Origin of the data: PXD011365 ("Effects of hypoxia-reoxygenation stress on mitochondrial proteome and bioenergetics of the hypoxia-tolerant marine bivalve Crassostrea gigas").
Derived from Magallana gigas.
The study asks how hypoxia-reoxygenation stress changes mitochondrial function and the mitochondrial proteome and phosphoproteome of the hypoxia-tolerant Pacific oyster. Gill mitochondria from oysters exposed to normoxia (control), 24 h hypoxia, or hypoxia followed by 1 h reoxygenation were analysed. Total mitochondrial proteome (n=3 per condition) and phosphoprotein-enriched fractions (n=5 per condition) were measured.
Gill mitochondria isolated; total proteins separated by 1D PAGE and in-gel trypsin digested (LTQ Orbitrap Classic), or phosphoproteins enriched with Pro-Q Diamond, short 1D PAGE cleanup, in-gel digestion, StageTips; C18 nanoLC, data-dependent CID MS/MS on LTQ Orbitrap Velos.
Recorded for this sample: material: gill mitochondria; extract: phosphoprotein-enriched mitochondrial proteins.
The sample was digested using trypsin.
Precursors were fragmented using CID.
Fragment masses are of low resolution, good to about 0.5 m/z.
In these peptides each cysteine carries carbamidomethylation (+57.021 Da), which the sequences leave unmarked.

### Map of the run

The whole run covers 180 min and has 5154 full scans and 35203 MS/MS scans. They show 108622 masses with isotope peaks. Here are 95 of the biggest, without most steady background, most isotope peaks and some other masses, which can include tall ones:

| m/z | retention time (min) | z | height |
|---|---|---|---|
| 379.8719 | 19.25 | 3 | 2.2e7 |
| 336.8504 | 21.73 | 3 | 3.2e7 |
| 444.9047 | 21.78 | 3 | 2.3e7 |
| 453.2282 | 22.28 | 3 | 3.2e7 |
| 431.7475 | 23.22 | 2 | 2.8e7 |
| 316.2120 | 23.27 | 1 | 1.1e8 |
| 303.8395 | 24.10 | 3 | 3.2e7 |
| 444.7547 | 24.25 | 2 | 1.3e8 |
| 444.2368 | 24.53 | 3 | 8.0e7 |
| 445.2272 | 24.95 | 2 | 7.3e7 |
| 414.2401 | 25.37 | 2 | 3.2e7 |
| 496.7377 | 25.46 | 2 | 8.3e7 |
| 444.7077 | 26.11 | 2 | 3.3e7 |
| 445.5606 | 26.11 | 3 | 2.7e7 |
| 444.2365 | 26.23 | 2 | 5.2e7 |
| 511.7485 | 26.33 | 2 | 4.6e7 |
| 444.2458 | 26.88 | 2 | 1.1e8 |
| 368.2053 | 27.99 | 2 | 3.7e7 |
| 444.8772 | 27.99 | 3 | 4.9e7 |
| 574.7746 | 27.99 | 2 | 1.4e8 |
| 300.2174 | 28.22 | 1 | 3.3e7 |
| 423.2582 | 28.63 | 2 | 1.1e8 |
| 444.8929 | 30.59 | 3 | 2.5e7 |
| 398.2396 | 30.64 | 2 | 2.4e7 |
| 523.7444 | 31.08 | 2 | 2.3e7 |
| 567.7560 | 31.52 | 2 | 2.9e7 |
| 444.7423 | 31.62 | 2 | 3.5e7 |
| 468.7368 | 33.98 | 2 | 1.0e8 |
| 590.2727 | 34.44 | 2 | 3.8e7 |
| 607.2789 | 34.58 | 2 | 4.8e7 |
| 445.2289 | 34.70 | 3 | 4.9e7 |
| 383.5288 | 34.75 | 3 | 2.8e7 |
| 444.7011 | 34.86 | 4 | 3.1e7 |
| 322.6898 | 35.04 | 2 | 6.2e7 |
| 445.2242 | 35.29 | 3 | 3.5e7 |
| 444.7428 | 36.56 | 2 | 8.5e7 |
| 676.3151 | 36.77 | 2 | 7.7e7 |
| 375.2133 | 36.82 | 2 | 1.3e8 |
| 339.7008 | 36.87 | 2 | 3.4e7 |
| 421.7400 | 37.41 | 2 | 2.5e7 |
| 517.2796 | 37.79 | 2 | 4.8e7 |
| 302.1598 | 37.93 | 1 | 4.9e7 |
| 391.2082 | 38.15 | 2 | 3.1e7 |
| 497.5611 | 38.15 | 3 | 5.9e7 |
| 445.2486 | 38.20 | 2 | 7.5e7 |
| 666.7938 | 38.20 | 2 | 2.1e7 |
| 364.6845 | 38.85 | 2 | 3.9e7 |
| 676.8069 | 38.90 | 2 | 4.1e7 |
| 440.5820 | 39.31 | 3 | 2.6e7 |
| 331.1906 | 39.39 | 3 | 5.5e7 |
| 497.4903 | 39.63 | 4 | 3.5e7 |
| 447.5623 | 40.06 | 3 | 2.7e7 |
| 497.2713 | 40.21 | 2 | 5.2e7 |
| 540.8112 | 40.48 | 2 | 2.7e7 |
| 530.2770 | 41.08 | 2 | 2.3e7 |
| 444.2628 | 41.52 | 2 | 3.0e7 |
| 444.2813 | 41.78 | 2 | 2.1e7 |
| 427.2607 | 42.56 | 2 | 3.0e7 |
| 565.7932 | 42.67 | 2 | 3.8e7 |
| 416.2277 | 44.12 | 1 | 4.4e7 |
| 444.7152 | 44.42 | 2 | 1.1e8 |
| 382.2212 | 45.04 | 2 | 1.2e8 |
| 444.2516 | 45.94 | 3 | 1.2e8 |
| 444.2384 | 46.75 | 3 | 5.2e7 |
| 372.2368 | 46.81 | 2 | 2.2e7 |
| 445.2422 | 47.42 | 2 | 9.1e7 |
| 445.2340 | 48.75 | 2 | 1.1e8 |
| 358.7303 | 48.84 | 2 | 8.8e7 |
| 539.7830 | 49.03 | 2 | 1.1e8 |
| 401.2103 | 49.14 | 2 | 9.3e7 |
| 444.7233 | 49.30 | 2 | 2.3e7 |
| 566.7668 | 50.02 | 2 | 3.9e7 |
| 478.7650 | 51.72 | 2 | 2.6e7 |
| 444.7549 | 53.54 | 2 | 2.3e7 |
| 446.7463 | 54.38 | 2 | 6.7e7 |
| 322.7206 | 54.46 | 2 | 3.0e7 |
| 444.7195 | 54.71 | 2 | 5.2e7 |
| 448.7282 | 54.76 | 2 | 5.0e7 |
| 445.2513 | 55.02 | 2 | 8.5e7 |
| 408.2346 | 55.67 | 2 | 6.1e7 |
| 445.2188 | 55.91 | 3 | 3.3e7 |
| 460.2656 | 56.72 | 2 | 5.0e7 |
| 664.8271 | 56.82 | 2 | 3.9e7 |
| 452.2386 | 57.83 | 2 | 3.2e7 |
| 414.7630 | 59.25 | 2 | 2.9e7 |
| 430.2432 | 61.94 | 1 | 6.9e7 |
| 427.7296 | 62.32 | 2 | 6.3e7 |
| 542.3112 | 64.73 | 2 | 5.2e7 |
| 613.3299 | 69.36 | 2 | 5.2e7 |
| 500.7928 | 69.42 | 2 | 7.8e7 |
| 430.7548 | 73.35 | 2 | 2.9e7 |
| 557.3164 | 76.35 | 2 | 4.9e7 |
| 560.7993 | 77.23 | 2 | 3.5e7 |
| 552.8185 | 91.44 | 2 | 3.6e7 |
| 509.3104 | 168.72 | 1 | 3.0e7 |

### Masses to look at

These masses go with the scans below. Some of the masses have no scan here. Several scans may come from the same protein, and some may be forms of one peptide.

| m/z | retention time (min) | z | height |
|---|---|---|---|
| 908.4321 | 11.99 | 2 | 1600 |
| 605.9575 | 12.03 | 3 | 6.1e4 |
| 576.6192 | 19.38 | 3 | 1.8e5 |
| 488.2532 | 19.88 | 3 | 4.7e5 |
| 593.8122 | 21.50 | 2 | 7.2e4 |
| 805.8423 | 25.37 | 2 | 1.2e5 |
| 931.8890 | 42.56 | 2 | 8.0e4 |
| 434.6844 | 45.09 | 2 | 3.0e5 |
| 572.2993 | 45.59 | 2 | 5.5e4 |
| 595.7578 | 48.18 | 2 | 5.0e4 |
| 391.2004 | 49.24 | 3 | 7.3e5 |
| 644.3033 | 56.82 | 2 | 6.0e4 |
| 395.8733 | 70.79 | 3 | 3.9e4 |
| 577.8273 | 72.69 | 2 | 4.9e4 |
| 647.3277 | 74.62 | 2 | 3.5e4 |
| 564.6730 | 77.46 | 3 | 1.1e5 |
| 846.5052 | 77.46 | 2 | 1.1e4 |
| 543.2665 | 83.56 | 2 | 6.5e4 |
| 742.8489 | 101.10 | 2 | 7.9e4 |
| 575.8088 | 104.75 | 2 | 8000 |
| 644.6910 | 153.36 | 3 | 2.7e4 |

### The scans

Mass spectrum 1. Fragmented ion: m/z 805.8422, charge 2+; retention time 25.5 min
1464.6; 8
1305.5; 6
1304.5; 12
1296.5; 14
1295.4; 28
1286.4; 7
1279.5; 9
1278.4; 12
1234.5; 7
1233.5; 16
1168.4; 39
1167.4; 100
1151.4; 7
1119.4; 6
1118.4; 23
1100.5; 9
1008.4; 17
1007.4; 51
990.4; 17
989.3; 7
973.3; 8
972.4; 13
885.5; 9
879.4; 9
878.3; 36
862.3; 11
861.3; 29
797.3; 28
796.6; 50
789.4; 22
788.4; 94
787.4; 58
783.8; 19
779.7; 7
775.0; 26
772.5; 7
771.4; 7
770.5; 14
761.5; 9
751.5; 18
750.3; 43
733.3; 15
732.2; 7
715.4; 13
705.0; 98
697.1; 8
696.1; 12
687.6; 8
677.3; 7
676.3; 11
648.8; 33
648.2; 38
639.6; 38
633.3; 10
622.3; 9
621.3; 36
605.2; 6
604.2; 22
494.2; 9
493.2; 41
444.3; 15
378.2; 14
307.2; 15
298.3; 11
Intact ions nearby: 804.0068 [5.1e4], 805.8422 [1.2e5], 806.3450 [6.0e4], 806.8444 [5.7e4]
Shortlist:
  TTIQCEQEQDACK [99%]
Source protein: Uncharacterized protein (CGI_10005495, K1PWZ5, Magallana gigas)
Peak annotations: y2 (307.2); y3 (378.2); b4 (444.3); y4 (493.2); y4 iso1 (494.2); b5 (604.2); b5 iso1 (605.2); y5 (621.3); y5 iso1 (622.3); y10++ (648.2); y11++ (705.0); b6-H2O (715.4); y6-H2O (732.2); b6 (733.3); y6 (750.3); y6 iso1 (751.5); precursor-H2O++ (796.6); b7 (861.3); b7 iso1 (862.3); y7 (878.3); y7 iso1 (879.4); b8-H2O (972.4); y8-H2O (989.3); b8 (990.4); y8 (1007.4); y8 iso1 (1008.4); b9-H2O (1100.5); b9 (1118.4); b9 iso1 (1119.4); y9 (1167.4); y9 iso1 (1168.4); b10 (1233.5); b10 iso1 (1234.5); y10-NH3 (1278.4); y10-NH3 iso1 (1279.5); b11-H2O (1286.4); y10 (1295.4); y10 iso1 (1296.5); b11 (1304.5); b11 iso1 (1305.5); b12 (1464.6)

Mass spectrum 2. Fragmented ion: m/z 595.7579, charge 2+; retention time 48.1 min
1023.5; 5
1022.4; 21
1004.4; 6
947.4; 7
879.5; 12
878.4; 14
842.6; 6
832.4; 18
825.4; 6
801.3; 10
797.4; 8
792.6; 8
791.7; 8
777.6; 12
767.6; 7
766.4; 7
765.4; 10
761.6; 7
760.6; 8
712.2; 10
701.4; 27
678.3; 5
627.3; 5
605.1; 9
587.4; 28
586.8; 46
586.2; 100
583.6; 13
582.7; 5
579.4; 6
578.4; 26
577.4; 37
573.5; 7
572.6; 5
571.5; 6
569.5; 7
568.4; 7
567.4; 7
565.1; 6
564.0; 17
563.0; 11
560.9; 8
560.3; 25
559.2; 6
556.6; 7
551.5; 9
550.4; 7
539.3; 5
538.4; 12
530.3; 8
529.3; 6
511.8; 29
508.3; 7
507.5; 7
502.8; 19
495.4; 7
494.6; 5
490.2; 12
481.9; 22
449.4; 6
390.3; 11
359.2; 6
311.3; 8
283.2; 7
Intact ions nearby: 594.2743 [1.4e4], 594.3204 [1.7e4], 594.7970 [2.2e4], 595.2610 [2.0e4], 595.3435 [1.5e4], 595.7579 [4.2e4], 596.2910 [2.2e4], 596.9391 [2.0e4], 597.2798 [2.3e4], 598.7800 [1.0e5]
Shortlist:
  DAGDMDPVSQR [99%]
Source protein: protein kinase C (A0A8W8KLA2, Magallana gigas)
Peak annotations: b4 (359.2); y3 (390.3); b5 (490.2); y9++ (502.8); y10++ (538.4); y5-H2O (568.4); precursor-H2O++ (586.8); b6 (605.1); y6 (701.4); b8 (801.3); y7 (832.4); y8 (947.4); y9 (1004.4)

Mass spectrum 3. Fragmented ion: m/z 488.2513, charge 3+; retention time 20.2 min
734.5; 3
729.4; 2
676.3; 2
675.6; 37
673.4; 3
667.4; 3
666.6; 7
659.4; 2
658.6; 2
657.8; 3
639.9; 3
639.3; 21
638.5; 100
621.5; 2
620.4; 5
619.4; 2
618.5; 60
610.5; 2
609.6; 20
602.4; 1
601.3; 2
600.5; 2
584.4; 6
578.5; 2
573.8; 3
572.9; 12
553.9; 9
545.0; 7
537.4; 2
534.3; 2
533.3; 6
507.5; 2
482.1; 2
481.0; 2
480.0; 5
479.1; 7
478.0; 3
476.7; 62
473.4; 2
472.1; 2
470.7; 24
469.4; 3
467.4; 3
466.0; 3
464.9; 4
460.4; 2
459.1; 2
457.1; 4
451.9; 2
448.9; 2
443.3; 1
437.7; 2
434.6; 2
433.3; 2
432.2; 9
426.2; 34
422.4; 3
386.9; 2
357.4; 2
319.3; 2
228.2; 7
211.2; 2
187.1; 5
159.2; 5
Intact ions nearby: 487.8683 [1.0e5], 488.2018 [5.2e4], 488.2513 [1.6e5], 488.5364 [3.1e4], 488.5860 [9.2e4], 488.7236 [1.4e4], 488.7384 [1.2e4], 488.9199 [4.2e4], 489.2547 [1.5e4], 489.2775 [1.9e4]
Shortlist:
  LNEEDKNSTLTAK [99%]
Source protein: ABC-type glutathione-S-conjugate transporter (A0A8W8KKZ6, Magallana gigas)
Peak annotations: b2 (228.2); y3 (319.3); y4 (432.2); y4 iso1 (433.3); y5 (533.3); y5 iso1 (534.3); y10++ (553.9); b10++ (572.9); y11-H2O++ (609.6); y11++ (618.5); y6 (620.4); y6 iso1 (621.5); y12++ (675.6); b6 (729.4); y7 (734.5)

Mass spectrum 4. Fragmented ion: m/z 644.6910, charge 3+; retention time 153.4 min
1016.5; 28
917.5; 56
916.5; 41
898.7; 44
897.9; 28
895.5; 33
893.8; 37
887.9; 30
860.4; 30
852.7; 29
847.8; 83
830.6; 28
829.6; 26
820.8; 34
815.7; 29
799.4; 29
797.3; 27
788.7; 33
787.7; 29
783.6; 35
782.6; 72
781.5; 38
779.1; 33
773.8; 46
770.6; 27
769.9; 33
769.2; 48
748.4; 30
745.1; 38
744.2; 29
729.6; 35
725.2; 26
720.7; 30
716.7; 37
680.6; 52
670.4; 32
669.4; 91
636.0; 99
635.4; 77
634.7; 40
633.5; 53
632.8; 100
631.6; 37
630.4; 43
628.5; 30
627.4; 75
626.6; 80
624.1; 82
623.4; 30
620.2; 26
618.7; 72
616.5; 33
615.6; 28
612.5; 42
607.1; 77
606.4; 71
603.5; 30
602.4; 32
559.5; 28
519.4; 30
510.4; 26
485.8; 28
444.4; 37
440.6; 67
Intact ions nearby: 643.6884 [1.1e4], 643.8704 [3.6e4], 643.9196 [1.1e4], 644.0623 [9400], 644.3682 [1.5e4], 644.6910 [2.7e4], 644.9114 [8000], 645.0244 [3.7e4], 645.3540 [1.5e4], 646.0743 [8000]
Shortlist:
  HTSLLEADAVLLGHVTQK [99%]
Source protein: 28S ribosomal protein S28, mitochondrial (A0A8W8NEB6, Magallana gigas)
Peak annotations: b10-H2O++ (510.4); b10++ (519.4); y5 (612.5); b12-H2O++ (623.4); y12++ (626.6); b12++ (632.8); y6 (669.4); y6 iso1 (670.4); b14-H2O++ (720.7); b14++ (729.6); b15++ (779.1); y7 (782.6); y7 iso1 (783.6); b16++ (829.6); y16++ (847.8); b17++ (893.8); y8 (895.5)

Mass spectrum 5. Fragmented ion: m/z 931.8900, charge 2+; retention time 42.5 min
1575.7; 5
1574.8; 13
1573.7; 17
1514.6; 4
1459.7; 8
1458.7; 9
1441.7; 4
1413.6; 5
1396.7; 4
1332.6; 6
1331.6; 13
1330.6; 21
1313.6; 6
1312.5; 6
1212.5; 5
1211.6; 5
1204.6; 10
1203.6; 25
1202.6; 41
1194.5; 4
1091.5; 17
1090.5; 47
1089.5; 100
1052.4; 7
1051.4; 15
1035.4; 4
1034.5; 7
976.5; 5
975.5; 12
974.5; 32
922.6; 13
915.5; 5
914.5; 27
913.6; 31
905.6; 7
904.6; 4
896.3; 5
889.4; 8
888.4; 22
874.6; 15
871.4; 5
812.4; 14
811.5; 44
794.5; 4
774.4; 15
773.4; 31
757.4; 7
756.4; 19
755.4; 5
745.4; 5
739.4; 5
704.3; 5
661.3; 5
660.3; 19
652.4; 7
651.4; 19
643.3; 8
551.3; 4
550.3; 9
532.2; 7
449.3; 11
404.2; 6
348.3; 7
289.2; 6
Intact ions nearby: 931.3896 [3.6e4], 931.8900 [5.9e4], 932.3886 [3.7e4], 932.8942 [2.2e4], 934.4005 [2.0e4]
Shortlist: not identified

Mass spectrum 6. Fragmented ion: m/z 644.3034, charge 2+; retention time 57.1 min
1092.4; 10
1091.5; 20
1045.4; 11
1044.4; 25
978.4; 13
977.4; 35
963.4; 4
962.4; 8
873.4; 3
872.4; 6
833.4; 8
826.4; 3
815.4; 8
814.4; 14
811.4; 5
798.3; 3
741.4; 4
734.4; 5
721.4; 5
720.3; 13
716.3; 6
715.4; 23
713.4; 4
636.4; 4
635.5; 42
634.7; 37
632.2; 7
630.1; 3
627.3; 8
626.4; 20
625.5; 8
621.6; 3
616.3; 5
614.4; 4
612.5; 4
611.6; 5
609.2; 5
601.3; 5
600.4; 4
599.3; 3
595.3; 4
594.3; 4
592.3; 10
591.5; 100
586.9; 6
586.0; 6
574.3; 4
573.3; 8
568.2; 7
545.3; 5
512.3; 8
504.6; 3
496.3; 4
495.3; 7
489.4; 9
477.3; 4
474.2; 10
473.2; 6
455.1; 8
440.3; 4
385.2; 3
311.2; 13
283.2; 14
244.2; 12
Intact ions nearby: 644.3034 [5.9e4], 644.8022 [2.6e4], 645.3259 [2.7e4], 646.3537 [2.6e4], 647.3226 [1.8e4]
Shortlist:
  YFYVNQGGDPK [99%]
Source protein: Myosin-Id (CGI_10014541, K1QZN3, Magallana gigas)
Peak annotations: y2 (244.2); a2 (283.2); b2 (311.2); y5 (473.2); b3 (474.2); y9++ (489.4); a4 (545.3); b4 (573.3); b4 iso1 (574.3); y6 (601.3); precursor-H2O++ (635.5); y7 (715.4); y7 iso1 (716.3); b6-NH3 (798.3); y8 (814.4); b6 (815.4); b7 (872.4); b7 iso1 (873.4); y9 (977.4); y9 iso1 (978.4); b9 (1044.4); b9 iso1 (1045.4)

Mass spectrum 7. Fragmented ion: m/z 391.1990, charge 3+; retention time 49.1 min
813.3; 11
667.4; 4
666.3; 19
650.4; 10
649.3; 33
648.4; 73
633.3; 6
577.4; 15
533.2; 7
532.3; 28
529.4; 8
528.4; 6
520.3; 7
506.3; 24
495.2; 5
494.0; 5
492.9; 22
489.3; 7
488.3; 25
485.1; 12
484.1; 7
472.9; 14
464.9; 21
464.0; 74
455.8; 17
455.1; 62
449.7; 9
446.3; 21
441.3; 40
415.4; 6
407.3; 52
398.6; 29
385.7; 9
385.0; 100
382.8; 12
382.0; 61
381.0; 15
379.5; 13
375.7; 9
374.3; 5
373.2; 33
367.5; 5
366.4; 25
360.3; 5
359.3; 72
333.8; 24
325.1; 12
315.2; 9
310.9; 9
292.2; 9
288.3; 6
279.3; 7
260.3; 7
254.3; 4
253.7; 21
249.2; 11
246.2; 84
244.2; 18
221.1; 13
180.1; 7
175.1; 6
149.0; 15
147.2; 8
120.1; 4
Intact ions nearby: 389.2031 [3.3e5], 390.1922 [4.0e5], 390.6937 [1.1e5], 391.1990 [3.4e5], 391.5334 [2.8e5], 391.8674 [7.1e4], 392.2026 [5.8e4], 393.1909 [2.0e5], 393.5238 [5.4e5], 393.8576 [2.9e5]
Shortlist:
  IHEDGNFLAR [85%]
  something else [15%]
Peak annotations: imm(F) (120.1); y1 (175.1); y3++ (180.1); y2 (246.2); y4++ (253.7); y5++ (310.9); b6++ (333.8); y3 (359.3); y3 iso1 (360.3); b7++ (407.3); b8++ (464.0); y4-H2O (488.3); y4 (506.3); b6 (666.3); b6 iso1 (667.4); b7 (813.3)

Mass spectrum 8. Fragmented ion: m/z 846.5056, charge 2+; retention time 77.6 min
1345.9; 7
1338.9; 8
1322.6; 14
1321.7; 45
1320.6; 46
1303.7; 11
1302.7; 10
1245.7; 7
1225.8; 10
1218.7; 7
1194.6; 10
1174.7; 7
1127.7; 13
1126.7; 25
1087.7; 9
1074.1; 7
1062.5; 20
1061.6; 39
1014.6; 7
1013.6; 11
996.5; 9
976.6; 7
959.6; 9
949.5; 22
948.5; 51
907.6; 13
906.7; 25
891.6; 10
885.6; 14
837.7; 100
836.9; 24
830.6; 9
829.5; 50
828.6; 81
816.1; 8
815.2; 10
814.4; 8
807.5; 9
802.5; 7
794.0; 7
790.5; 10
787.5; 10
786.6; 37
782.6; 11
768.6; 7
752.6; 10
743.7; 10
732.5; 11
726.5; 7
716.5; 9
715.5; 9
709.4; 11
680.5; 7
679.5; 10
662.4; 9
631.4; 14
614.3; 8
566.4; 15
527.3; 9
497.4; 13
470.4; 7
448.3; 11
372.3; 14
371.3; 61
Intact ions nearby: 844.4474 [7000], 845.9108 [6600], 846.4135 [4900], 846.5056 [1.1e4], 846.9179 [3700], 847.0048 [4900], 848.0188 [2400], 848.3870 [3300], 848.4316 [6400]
Shortlist:
  KPQLVIQVPQTIEAK [99%]
Source protein: Transglutaminase-like domain-containing protein (A0A8W8K4D7, Magallana gigas)
Peak annotations: b5 (566.4); b6-NH3 (662.4); b6 (679.5); y7-H2O (768.6); y14++ (782.6); y7 (786.6); y7 iso1 (787.5); b7-NH3 (790.5); b7 (807.5); precursor-H2O++ (837.7); y8 (885.6); b8 (906.7); b8 iso1 (907.6); y9 (1013.6); y9 iso1 (1014.6); y10 (1126.7); y10 iso1 (1127.7); y11 (1225.8); y12 (1338.9); b12 (1345.9)

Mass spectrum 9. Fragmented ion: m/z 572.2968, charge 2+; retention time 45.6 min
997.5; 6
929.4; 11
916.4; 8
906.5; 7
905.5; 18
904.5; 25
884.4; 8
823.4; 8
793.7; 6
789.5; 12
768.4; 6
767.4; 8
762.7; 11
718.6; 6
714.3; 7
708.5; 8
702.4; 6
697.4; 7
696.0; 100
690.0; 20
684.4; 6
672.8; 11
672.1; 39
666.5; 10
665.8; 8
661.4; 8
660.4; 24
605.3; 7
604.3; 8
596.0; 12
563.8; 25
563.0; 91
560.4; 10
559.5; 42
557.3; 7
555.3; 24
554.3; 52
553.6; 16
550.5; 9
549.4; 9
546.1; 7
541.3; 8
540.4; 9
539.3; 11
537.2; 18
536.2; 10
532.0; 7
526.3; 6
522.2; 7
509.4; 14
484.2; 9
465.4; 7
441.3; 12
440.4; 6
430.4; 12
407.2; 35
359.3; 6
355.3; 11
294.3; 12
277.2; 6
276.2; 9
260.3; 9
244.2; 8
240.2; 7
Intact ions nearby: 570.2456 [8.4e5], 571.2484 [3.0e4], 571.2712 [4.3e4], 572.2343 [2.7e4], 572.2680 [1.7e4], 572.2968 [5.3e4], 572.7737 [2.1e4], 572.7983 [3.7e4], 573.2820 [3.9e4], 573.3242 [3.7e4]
Shortlist:
  [-17.0265]-QKDETEAVLK [99%]
Source protein: Rho guanine nucleotide exchange factor 12 (A0A8W8LA03, Magallana gigas)
Peak annotations: b2 (240.2); y2 (260.3); b3 (355.3); y3 (359.3); y4 (430.4); b4 (484.2); y5 (559.5); y5 iso1 (560.4); precursor-H2O++ (563.0); y6 (660.4); y6 iso1 (661.4); b6-NH3 (697.4); b6 (714.3); b7-H2O (767.4); y7 (789.5); b8 (884.4); y8 (904.5); y8 iso1 (905.5); b9 (997.5)

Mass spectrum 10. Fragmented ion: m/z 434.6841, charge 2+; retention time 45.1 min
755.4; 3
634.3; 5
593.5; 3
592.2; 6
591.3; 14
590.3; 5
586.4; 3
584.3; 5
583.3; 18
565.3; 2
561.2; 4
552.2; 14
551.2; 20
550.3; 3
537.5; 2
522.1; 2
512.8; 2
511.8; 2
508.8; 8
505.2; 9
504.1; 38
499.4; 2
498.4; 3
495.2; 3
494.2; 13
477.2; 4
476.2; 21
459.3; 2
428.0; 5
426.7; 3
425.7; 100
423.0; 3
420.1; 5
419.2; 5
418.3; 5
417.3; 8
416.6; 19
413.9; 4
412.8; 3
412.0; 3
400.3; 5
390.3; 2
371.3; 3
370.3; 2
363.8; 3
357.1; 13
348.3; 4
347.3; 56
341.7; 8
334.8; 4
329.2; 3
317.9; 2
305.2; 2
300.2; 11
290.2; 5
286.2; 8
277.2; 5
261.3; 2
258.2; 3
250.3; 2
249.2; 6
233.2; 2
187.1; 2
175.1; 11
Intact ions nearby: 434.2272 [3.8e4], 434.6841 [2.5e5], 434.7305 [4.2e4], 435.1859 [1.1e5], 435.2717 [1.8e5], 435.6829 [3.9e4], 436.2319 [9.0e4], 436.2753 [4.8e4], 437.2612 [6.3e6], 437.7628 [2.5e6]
Shortlist:
  EGMGFGDR [99%]
Source protein: protein kinase C (A0A8W8KLA2, Magallana gigas)
Peak annotations: y1 (175.1); b2 (187.1); b3-H2O (300.2); y3-H2O (329.2); y3 (347.3); b4-H2O (357.1); precursor-H2O++ (425.7); y4-H2O (476.2); y4 (494.2); y4 iso1 (495.2); b5-H2O (504.1); b5-H2O iso1 (505.2); y5 (551.2); b6-H2O (561.2)

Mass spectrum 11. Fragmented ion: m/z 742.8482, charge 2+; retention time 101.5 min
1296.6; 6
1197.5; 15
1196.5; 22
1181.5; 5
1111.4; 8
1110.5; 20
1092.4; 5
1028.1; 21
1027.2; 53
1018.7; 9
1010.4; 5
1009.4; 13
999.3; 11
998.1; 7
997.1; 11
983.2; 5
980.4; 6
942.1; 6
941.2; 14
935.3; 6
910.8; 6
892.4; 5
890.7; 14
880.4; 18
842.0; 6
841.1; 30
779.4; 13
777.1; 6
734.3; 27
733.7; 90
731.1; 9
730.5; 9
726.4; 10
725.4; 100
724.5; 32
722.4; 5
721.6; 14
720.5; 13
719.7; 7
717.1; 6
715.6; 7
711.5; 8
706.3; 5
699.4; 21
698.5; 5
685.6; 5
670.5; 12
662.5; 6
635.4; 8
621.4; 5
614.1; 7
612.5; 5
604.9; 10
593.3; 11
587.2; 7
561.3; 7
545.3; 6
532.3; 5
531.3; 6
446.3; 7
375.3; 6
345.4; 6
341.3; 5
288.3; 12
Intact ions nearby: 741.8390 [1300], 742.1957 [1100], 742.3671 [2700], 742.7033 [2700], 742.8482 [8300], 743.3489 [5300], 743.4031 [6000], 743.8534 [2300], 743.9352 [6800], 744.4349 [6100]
Shortlist:
  TSDATETWFAEVK [99%]
Source protein: a variant or close relative of Transglutaminase-like domain-containing protein (A0A8W8K4D7, Magallana gigas)
Peak annotations: y3 (375.3); y4 (446.3); b6-H2O (587.2); y5 (593.3); b7 (706.3); precursor-H2O++ (733.7); y6 (779.4); y7 (880.4); b8 (892.4); y8 (1009.4); y8 iso1 (1010.4); y9 or b10 (1110.5); y10 (1181.5); y11 (1296.6)

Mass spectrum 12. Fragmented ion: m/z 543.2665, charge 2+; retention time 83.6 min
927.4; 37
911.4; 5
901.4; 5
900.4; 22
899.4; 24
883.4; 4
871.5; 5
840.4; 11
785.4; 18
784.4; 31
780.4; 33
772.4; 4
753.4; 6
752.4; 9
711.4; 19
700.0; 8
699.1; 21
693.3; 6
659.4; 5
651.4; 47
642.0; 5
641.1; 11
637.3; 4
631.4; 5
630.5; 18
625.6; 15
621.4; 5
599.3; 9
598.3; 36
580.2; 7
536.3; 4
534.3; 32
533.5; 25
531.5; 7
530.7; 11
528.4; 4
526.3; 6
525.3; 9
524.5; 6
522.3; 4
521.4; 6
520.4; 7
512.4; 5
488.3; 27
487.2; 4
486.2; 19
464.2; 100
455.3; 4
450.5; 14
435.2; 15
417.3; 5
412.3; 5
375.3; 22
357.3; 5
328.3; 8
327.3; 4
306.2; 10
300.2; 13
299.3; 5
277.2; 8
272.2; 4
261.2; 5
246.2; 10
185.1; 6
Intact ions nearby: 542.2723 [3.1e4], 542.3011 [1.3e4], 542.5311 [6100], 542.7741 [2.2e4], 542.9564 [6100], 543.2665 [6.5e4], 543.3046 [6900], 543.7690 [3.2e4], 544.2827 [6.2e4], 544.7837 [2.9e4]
Shortlist:
  SAFEYLEAR [99%]
Source protein: Sodium-dependent multivitamin transporter (CGI_10007021, K1PJK7, Magallana gigas)
Peak annotations: y2 (246.2); b3 (306.2); y3 (375.3); b4-H2O (417.3); b4 (435.2); y7++ (464.2); y4 (488.3); precursor-H2O++ (534.3); b5-H2O (580.2); b5 (598.3); b5 iso1 (599.3); y5 (651.4); b6-H2O (693.3); b6 (711.4); y6 (780.4); b7 (840.4); a8 (883.4); b8 (911.4); y7 (927.4)

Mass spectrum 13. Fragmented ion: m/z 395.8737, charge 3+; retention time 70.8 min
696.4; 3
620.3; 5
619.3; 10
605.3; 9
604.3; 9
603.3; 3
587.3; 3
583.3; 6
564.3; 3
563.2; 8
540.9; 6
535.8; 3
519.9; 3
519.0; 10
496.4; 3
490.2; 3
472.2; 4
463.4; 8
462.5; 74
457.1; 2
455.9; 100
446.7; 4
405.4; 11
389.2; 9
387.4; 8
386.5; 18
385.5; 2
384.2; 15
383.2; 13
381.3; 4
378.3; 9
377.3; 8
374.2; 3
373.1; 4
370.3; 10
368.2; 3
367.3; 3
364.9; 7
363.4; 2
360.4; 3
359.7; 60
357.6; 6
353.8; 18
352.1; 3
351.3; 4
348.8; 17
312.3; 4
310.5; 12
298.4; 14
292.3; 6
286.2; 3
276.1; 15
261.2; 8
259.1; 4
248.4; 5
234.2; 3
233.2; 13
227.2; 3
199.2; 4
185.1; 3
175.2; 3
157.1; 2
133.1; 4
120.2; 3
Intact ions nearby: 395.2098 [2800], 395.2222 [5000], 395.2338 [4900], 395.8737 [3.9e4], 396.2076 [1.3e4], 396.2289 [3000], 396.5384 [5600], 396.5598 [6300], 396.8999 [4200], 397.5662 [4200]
Shortlist:
  DCTILSIAHR [99%]
Source protein: ABC-type glutathione-S-conjugate transporter (A0A8W8KKZ6, Magallana gigas)
Peak annotations: y1 (175.2); y6+++ (233.2); b2 (276.1); y2 (312.3); y6++ (348.8); b3 (377.3); y3 (383.2); y7++ (405.4); y8++ (455.9); b4 (490.2); y4 (496.4); y5 (583.3); b5 (603.3); y6 (696.4)

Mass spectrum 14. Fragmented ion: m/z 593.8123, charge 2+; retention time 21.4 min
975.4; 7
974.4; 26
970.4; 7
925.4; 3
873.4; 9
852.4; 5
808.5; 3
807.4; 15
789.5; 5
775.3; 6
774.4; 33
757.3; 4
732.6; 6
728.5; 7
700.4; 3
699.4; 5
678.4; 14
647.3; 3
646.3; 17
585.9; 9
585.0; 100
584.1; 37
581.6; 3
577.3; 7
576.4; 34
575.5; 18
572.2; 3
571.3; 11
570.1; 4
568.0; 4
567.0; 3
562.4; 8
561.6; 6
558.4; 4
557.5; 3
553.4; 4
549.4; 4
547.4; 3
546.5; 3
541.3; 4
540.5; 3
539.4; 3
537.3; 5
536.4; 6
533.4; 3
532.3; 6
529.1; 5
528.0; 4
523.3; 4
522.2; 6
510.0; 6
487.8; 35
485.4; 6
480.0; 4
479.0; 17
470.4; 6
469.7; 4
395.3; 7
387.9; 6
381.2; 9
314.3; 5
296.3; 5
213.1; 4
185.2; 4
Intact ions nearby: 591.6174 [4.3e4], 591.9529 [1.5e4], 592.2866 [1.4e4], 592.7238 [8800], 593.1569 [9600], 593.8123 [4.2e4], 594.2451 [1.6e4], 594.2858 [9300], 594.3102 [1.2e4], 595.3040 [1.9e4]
Shortlist:
  LVTVQNNQDR [99%]
Source protein: Protein FAM81A (CGI_10019632, K1QNX9, Magallana gigas)
Peak annotations: a2 (185.2); b2 (213.1); b3-H2O (296.3); b3 (314.3); b4-H2O (395.3); y8-H2O++ (479.0); y8++ (487.8); y4 (532.3); b5 (541.3); precursor-H2O++ (585.0); y5 (646.3); y5 iso1 (647.3); y6-NH3 (757.3); y6 (774.4); y6 iso1 (775.3); y7 (873.4); y8 (974.4); y8 iso1 (975.4)

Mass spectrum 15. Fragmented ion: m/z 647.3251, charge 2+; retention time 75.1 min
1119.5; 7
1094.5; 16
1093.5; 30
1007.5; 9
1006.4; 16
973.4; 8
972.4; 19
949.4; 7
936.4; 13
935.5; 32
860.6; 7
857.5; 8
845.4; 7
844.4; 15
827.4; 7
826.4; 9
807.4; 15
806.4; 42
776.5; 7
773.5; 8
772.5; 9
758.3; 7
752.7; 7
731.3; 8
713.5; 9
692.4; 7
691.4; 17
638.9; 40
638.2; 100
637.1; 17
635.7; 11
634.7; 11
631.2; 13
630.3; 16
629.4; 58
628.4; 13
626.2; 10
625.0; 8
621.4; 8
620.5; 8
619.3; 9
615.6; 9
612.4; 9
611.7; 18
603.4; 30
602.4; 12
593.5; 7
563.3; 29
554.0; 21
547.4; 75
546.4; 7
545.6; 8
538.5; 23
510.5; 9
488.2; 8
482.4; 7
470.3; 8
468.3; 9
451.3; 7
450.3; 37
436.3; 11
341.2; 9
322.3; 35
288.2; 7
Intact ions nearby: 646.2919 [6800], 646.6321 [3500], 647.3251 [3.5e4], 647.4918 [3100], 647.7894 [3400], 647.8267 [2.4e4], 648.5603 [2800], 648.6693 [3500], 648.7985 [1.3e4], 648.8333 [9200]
Shortlist:
  SLSAEDQLQFR [99%]
Source protein: protein kinase C (A0A8W8KLA2, Magallana gigas)
Peak annotations: b3 (288.2); y2 (322.3); b4-H2O (341.2); y3 (450.3); y3 iso1 (451.3); y7++ (468.3); b5-H2O (470.3); b5 (488.2); y9++ (547.4); y4 (563.3); b6 (603.4); precursor-H2O++ (638.2); y5 (691.4); y5 iso1 (692.4); b7 (731.3); y6 (806.4); y6 iso1 (807.4); b8-H2O (826.4); b8 (844.4); b8 iso1 (845.4); y7 (935.5); y7 iso1 (936.4); b9 (972.4); b9 iso1 (973.4); y8 (1006.4); y8 iso1 (1007.5); y9 (1093.5); y9 iso1 (1094.5); b10 (1119.5)

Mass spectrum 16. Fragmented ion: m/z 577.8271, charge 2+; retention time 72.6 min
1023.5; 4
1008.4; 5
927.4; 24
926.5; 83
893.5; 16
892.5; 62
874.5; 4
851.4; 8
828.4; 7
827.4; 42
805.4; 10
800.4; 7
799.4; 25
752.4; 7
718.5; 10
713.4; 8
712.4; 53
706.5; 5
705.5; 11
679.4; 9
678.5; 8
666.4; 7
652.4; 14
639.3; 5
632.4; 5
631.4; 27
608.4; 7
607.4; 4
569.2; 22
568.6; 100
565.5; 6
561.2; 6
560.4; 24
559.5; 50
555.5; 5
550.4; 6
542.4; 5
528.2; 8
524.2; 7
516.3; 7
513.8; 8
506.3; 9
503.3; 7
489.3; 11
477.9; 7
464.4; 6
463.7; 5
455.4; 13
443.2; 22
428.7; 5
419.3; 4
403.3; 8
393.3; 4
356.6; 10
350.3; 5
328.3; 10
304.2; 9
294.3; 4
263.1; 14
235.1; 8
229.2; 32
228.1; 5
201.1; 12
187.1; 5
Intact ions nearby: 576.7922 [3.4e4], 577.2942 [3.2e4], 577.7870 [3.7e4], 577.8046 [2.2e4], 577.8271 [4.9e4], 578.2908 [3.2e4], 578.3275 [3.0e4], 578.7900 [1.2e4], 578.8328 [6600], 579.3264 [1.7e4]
Shortlist:
  VEVDPVLVER [99%]
Source protein: Rho guanine nucleotide exchange factor 12 (A0A8W8LA03, Magallana gigas)
Peak annotations: a2 (201.1); b2 (229.2); y2 (304.2); b3 (328.3); y3 (403.3); b4 (443.2); y4 (516.3); precursor-H2O++ (568.6); b6 (639.3); y6 (712.4); y6 iso1 (713.4); b7 (752.4); y7 (827.4); y7 iso1 (828.4); b8 (851.4); y8 (926.5); y8 iso1 (927.4)

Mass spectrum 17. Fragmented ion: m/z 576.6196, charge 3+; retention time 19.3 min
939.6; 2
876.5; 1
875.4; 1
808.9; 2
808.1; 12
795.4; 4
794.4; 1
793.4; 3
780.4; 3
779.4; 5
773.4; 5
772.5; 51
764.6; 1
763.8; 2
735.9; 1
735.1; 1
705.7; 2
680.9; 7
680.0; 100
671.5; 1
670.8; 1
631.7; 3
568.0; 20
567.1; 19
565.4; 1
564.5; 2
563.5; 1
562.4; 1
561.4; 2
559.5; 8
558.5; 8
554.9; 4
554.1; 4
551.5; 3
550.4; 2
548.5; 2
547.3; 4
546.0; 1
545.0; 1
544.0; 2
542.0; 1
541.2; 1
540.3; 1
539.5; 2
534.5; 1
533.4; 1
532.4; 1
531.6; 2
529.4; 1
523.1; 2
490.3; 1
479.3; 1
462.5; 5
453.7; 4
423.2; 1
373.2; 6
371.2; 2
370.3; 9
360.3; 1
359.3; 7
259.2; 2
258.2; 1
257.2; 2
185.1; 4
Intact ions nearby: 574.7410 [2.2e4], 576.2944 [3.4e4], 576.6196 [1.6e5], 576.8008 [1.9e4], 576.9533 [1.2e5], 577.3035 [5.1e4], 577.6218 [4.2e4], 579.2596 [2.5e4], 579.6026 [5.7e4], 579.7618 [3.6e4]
Shortlist:
  IAGQPPEEDTSAKEQK [90%]
Source protein: Transglutaminase-like domain-containing protein (A0A8W8K4D7, Magallana gigas)
Peak annotations: b2 (185.1); b4 (370.3); b4 iso1 (371.2); b6-NH3 (547.3); b6-NH3 iso1 (548.5); b6 (564.5); y12++ (680.0); y14++ (772.5); y15++ (808.1)

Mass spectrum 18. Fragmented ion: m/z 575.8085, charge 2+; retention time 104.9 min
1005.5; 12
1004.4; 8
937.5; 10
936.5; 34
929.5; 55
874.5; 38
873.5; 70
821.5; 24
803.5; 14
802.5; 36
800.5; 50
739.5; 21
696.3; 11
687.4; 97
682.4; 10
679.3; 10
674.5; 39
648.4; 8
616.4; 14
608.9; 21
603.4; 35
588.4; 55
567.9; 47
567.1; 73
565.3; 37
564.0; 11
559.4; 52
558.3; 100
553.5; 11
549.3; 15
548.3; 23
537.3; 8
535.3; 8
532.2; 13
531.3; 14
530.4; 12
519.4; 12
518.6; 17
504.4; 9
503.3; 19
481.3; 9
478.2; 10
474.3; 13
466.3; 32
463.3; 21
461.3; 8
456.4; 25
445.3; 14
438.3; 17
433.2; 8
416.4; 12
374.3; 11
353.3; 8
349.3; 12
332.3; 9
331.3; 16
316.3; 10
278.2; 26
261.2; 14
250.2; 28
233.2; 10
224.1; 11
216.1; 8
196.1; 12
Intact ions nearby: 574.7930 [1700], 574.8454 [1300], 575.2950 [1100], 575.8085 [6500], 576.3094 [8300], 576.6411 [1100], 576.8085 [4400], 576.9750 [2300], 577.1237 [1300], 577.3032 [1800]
Shortlist:
  NYADALSGLVK [99%]
Source protein: non-specific protein-tyrosine kinase (A0A8W8P3Y5, Magallana gigas)
Peak annotations: a2 (250.2); b2 (278.2); b3 (349.3); y4 (416.4); y5 (503.3); b5 (535.3); precursor-H2O++ (567.1); y6 (616.4); b6 (648.4); y7 (687.4); y8 (802.5); y8 iso1 (803.5); y9 (873.5); y9 iso1 (874.5); b10 (1004.4)

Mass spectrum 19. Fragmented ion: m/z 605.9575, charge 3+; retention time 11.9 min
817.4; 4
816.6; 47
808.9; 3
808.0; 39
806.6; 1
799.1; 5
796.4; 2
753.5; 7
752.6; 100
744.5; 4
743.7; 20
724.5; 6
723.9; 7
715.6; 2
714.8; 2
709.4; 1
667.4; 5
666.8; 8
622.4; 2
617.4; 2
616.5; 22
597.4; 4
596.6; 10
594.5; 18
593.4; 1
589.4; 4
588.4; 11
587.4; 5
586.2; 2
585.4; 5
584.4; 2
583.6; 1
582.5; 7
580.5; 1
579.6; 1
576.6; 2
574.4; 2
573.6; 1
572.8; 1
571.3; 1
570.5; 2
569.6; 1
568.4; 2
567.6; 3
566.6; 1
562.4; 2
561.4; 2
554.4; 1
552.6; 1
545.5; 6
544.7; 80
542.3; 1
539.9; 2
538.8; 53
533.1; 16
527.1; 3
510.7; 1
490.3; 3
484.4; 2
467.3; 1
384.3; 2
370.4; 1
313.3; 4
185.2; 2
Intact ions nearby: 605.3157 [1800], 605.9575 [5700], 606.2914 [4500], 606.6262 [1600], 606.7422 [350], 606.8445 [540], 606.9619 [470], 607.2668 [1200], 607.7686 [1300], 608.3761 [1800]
Shortlist:
  ALQGNTPNSHSSSSSSVR [99%]
Source protein: Rho guanine nucleotide exchange factor 12 (A0A8W8LA03, Magallana gigas)
Peak annotations: b2 (185.2); b3 (313.3); b5 (484.4); y16+++ (544.7); b6 (585.4); y12++ (616.5); y13++ (666.8); y14++ (723.9); y15-H2O++ or y15-NH3++ (743.7); y15++ (752.6); y16++ (816.6)

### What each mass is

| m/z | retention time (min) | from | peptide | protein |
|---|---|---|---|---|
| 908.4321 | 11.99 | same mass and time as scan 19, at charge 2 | ALQGNTPNSHSSSSSSVR | Rho guanine nucleotide exchange factor 12 (A0A8W8LA03) |
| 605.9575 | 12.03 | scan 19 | ALQGNTPNSHSSSSSSVR | Rho guanine nucleotide exchange factor 12 (A0A8W8LA03) |
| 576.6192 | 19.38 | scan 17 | IAGQPPEEDTSAKEQK | Transglutaminase-like domain-containing protein (A0A8W8K4D7) |
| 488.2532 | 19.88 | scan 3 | LNEEDKNSTLTAK | ABC-type glutathione-S-conjugate transporter (A0A8W8KKZ6) |
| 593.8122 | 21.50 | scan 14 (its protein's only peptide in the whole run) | LVTVQNNQDR | Protein FAM81A (K1QNX9) (rests on one peptide) |
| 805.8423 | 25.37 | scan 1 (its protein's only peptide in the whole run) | TTIQCEQEQDACK | Uncharacterized protein (K1PWZ5) (rests on one peptide) |
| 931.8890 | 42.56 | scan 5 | unassigned | - |
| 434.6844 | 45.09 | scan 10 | EGMGFGDR | protein kinase C (A0A8W8KLA2) |
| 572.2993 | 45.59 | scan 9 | [-17.0265]-QKDETEAVLK | Rho guanine nucleotide exchange factor 12 (A0A8W8LA03) |
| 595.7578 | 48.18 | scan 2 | DAGDMDPVSQR | protein kinase C (A0A8W8KLA2) |
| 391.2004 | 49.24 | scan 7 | IHEDGNFLAR | - |
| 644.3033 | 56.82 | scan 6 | YFYVNQGGDPK | Myosin-Id (K1QZN3) |
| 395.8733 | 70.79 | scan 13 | DCTILSIAHR | ABC-type glutathione-S-conjugate transporter (A0A8W8KKZ6) |
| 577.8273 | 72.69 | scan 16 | VEVDPVLVER | Rho guanine nucleotide exchange factor 12 (A0A8W8LA03) |
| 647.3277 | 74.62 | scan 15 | SLSAEDQLQFR | protein kinase C (A0A8W8KLA2) |
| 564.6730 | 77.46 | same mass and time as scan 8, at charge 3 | KPQLVIQVPQTIEAK | Transglutaminase-like domain-containing protein (A0A8W8K4D7) |
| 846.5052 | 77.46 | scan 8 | KPQLVIQVPQTIEAK | Transglutaminase-like domain-containing protein (A0A8W8K4D7) |
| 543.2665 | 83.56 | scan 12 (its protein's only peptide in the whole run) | SAFEYLEAR | Sodium-dependent multivitamin transporter (K1PJK7) (rests on one peptide) |
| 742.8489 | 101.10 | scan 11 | TSDATETWFAEVK | a variant or close relative of Transglutaminase-like domain-containing protein (A0A8W8K4D7) |
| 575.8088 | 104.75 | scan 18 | NYADALSGLVK | non-specific protein-tyrosine kinase (A0A8W8P3Y5) |
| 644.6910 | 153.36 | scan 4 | HTSLLEADAVLLGHVTQK | 28S ribosomal protein S28, mitochondrial (A0A8W8NEB6) |

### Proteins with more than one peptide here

- Scans 2, 10 and 15: 3 peptides of protein kinase C (A0A8W8KLA2, Magallana gigas). These scans cover residues 124-134, 827-834 and 986-996 of its 1005 residues.
- Scans 3 and 13: 2 peptides of ABC-type glutathione-S-conjugate transporter (A0A8W8KKZ6, Magallana gigas). These scans cover residues 258-270 and 1507-1516 of its 1652 residues.
- Scans 8, 11 and 17: 3 peptides of Transglutaminase-like domain-containing protein (A0A8W8K4D7, Magallana gigas) or of its close relatives.
- Scans 9, 16 and 19: 3 peptides of Rho guanine nucleotide exchange factor 12 (A0A8W8LA03, Magallana gigas). These scans cover residues 565-574, 635-644 and 904-921 of its 1849 residues.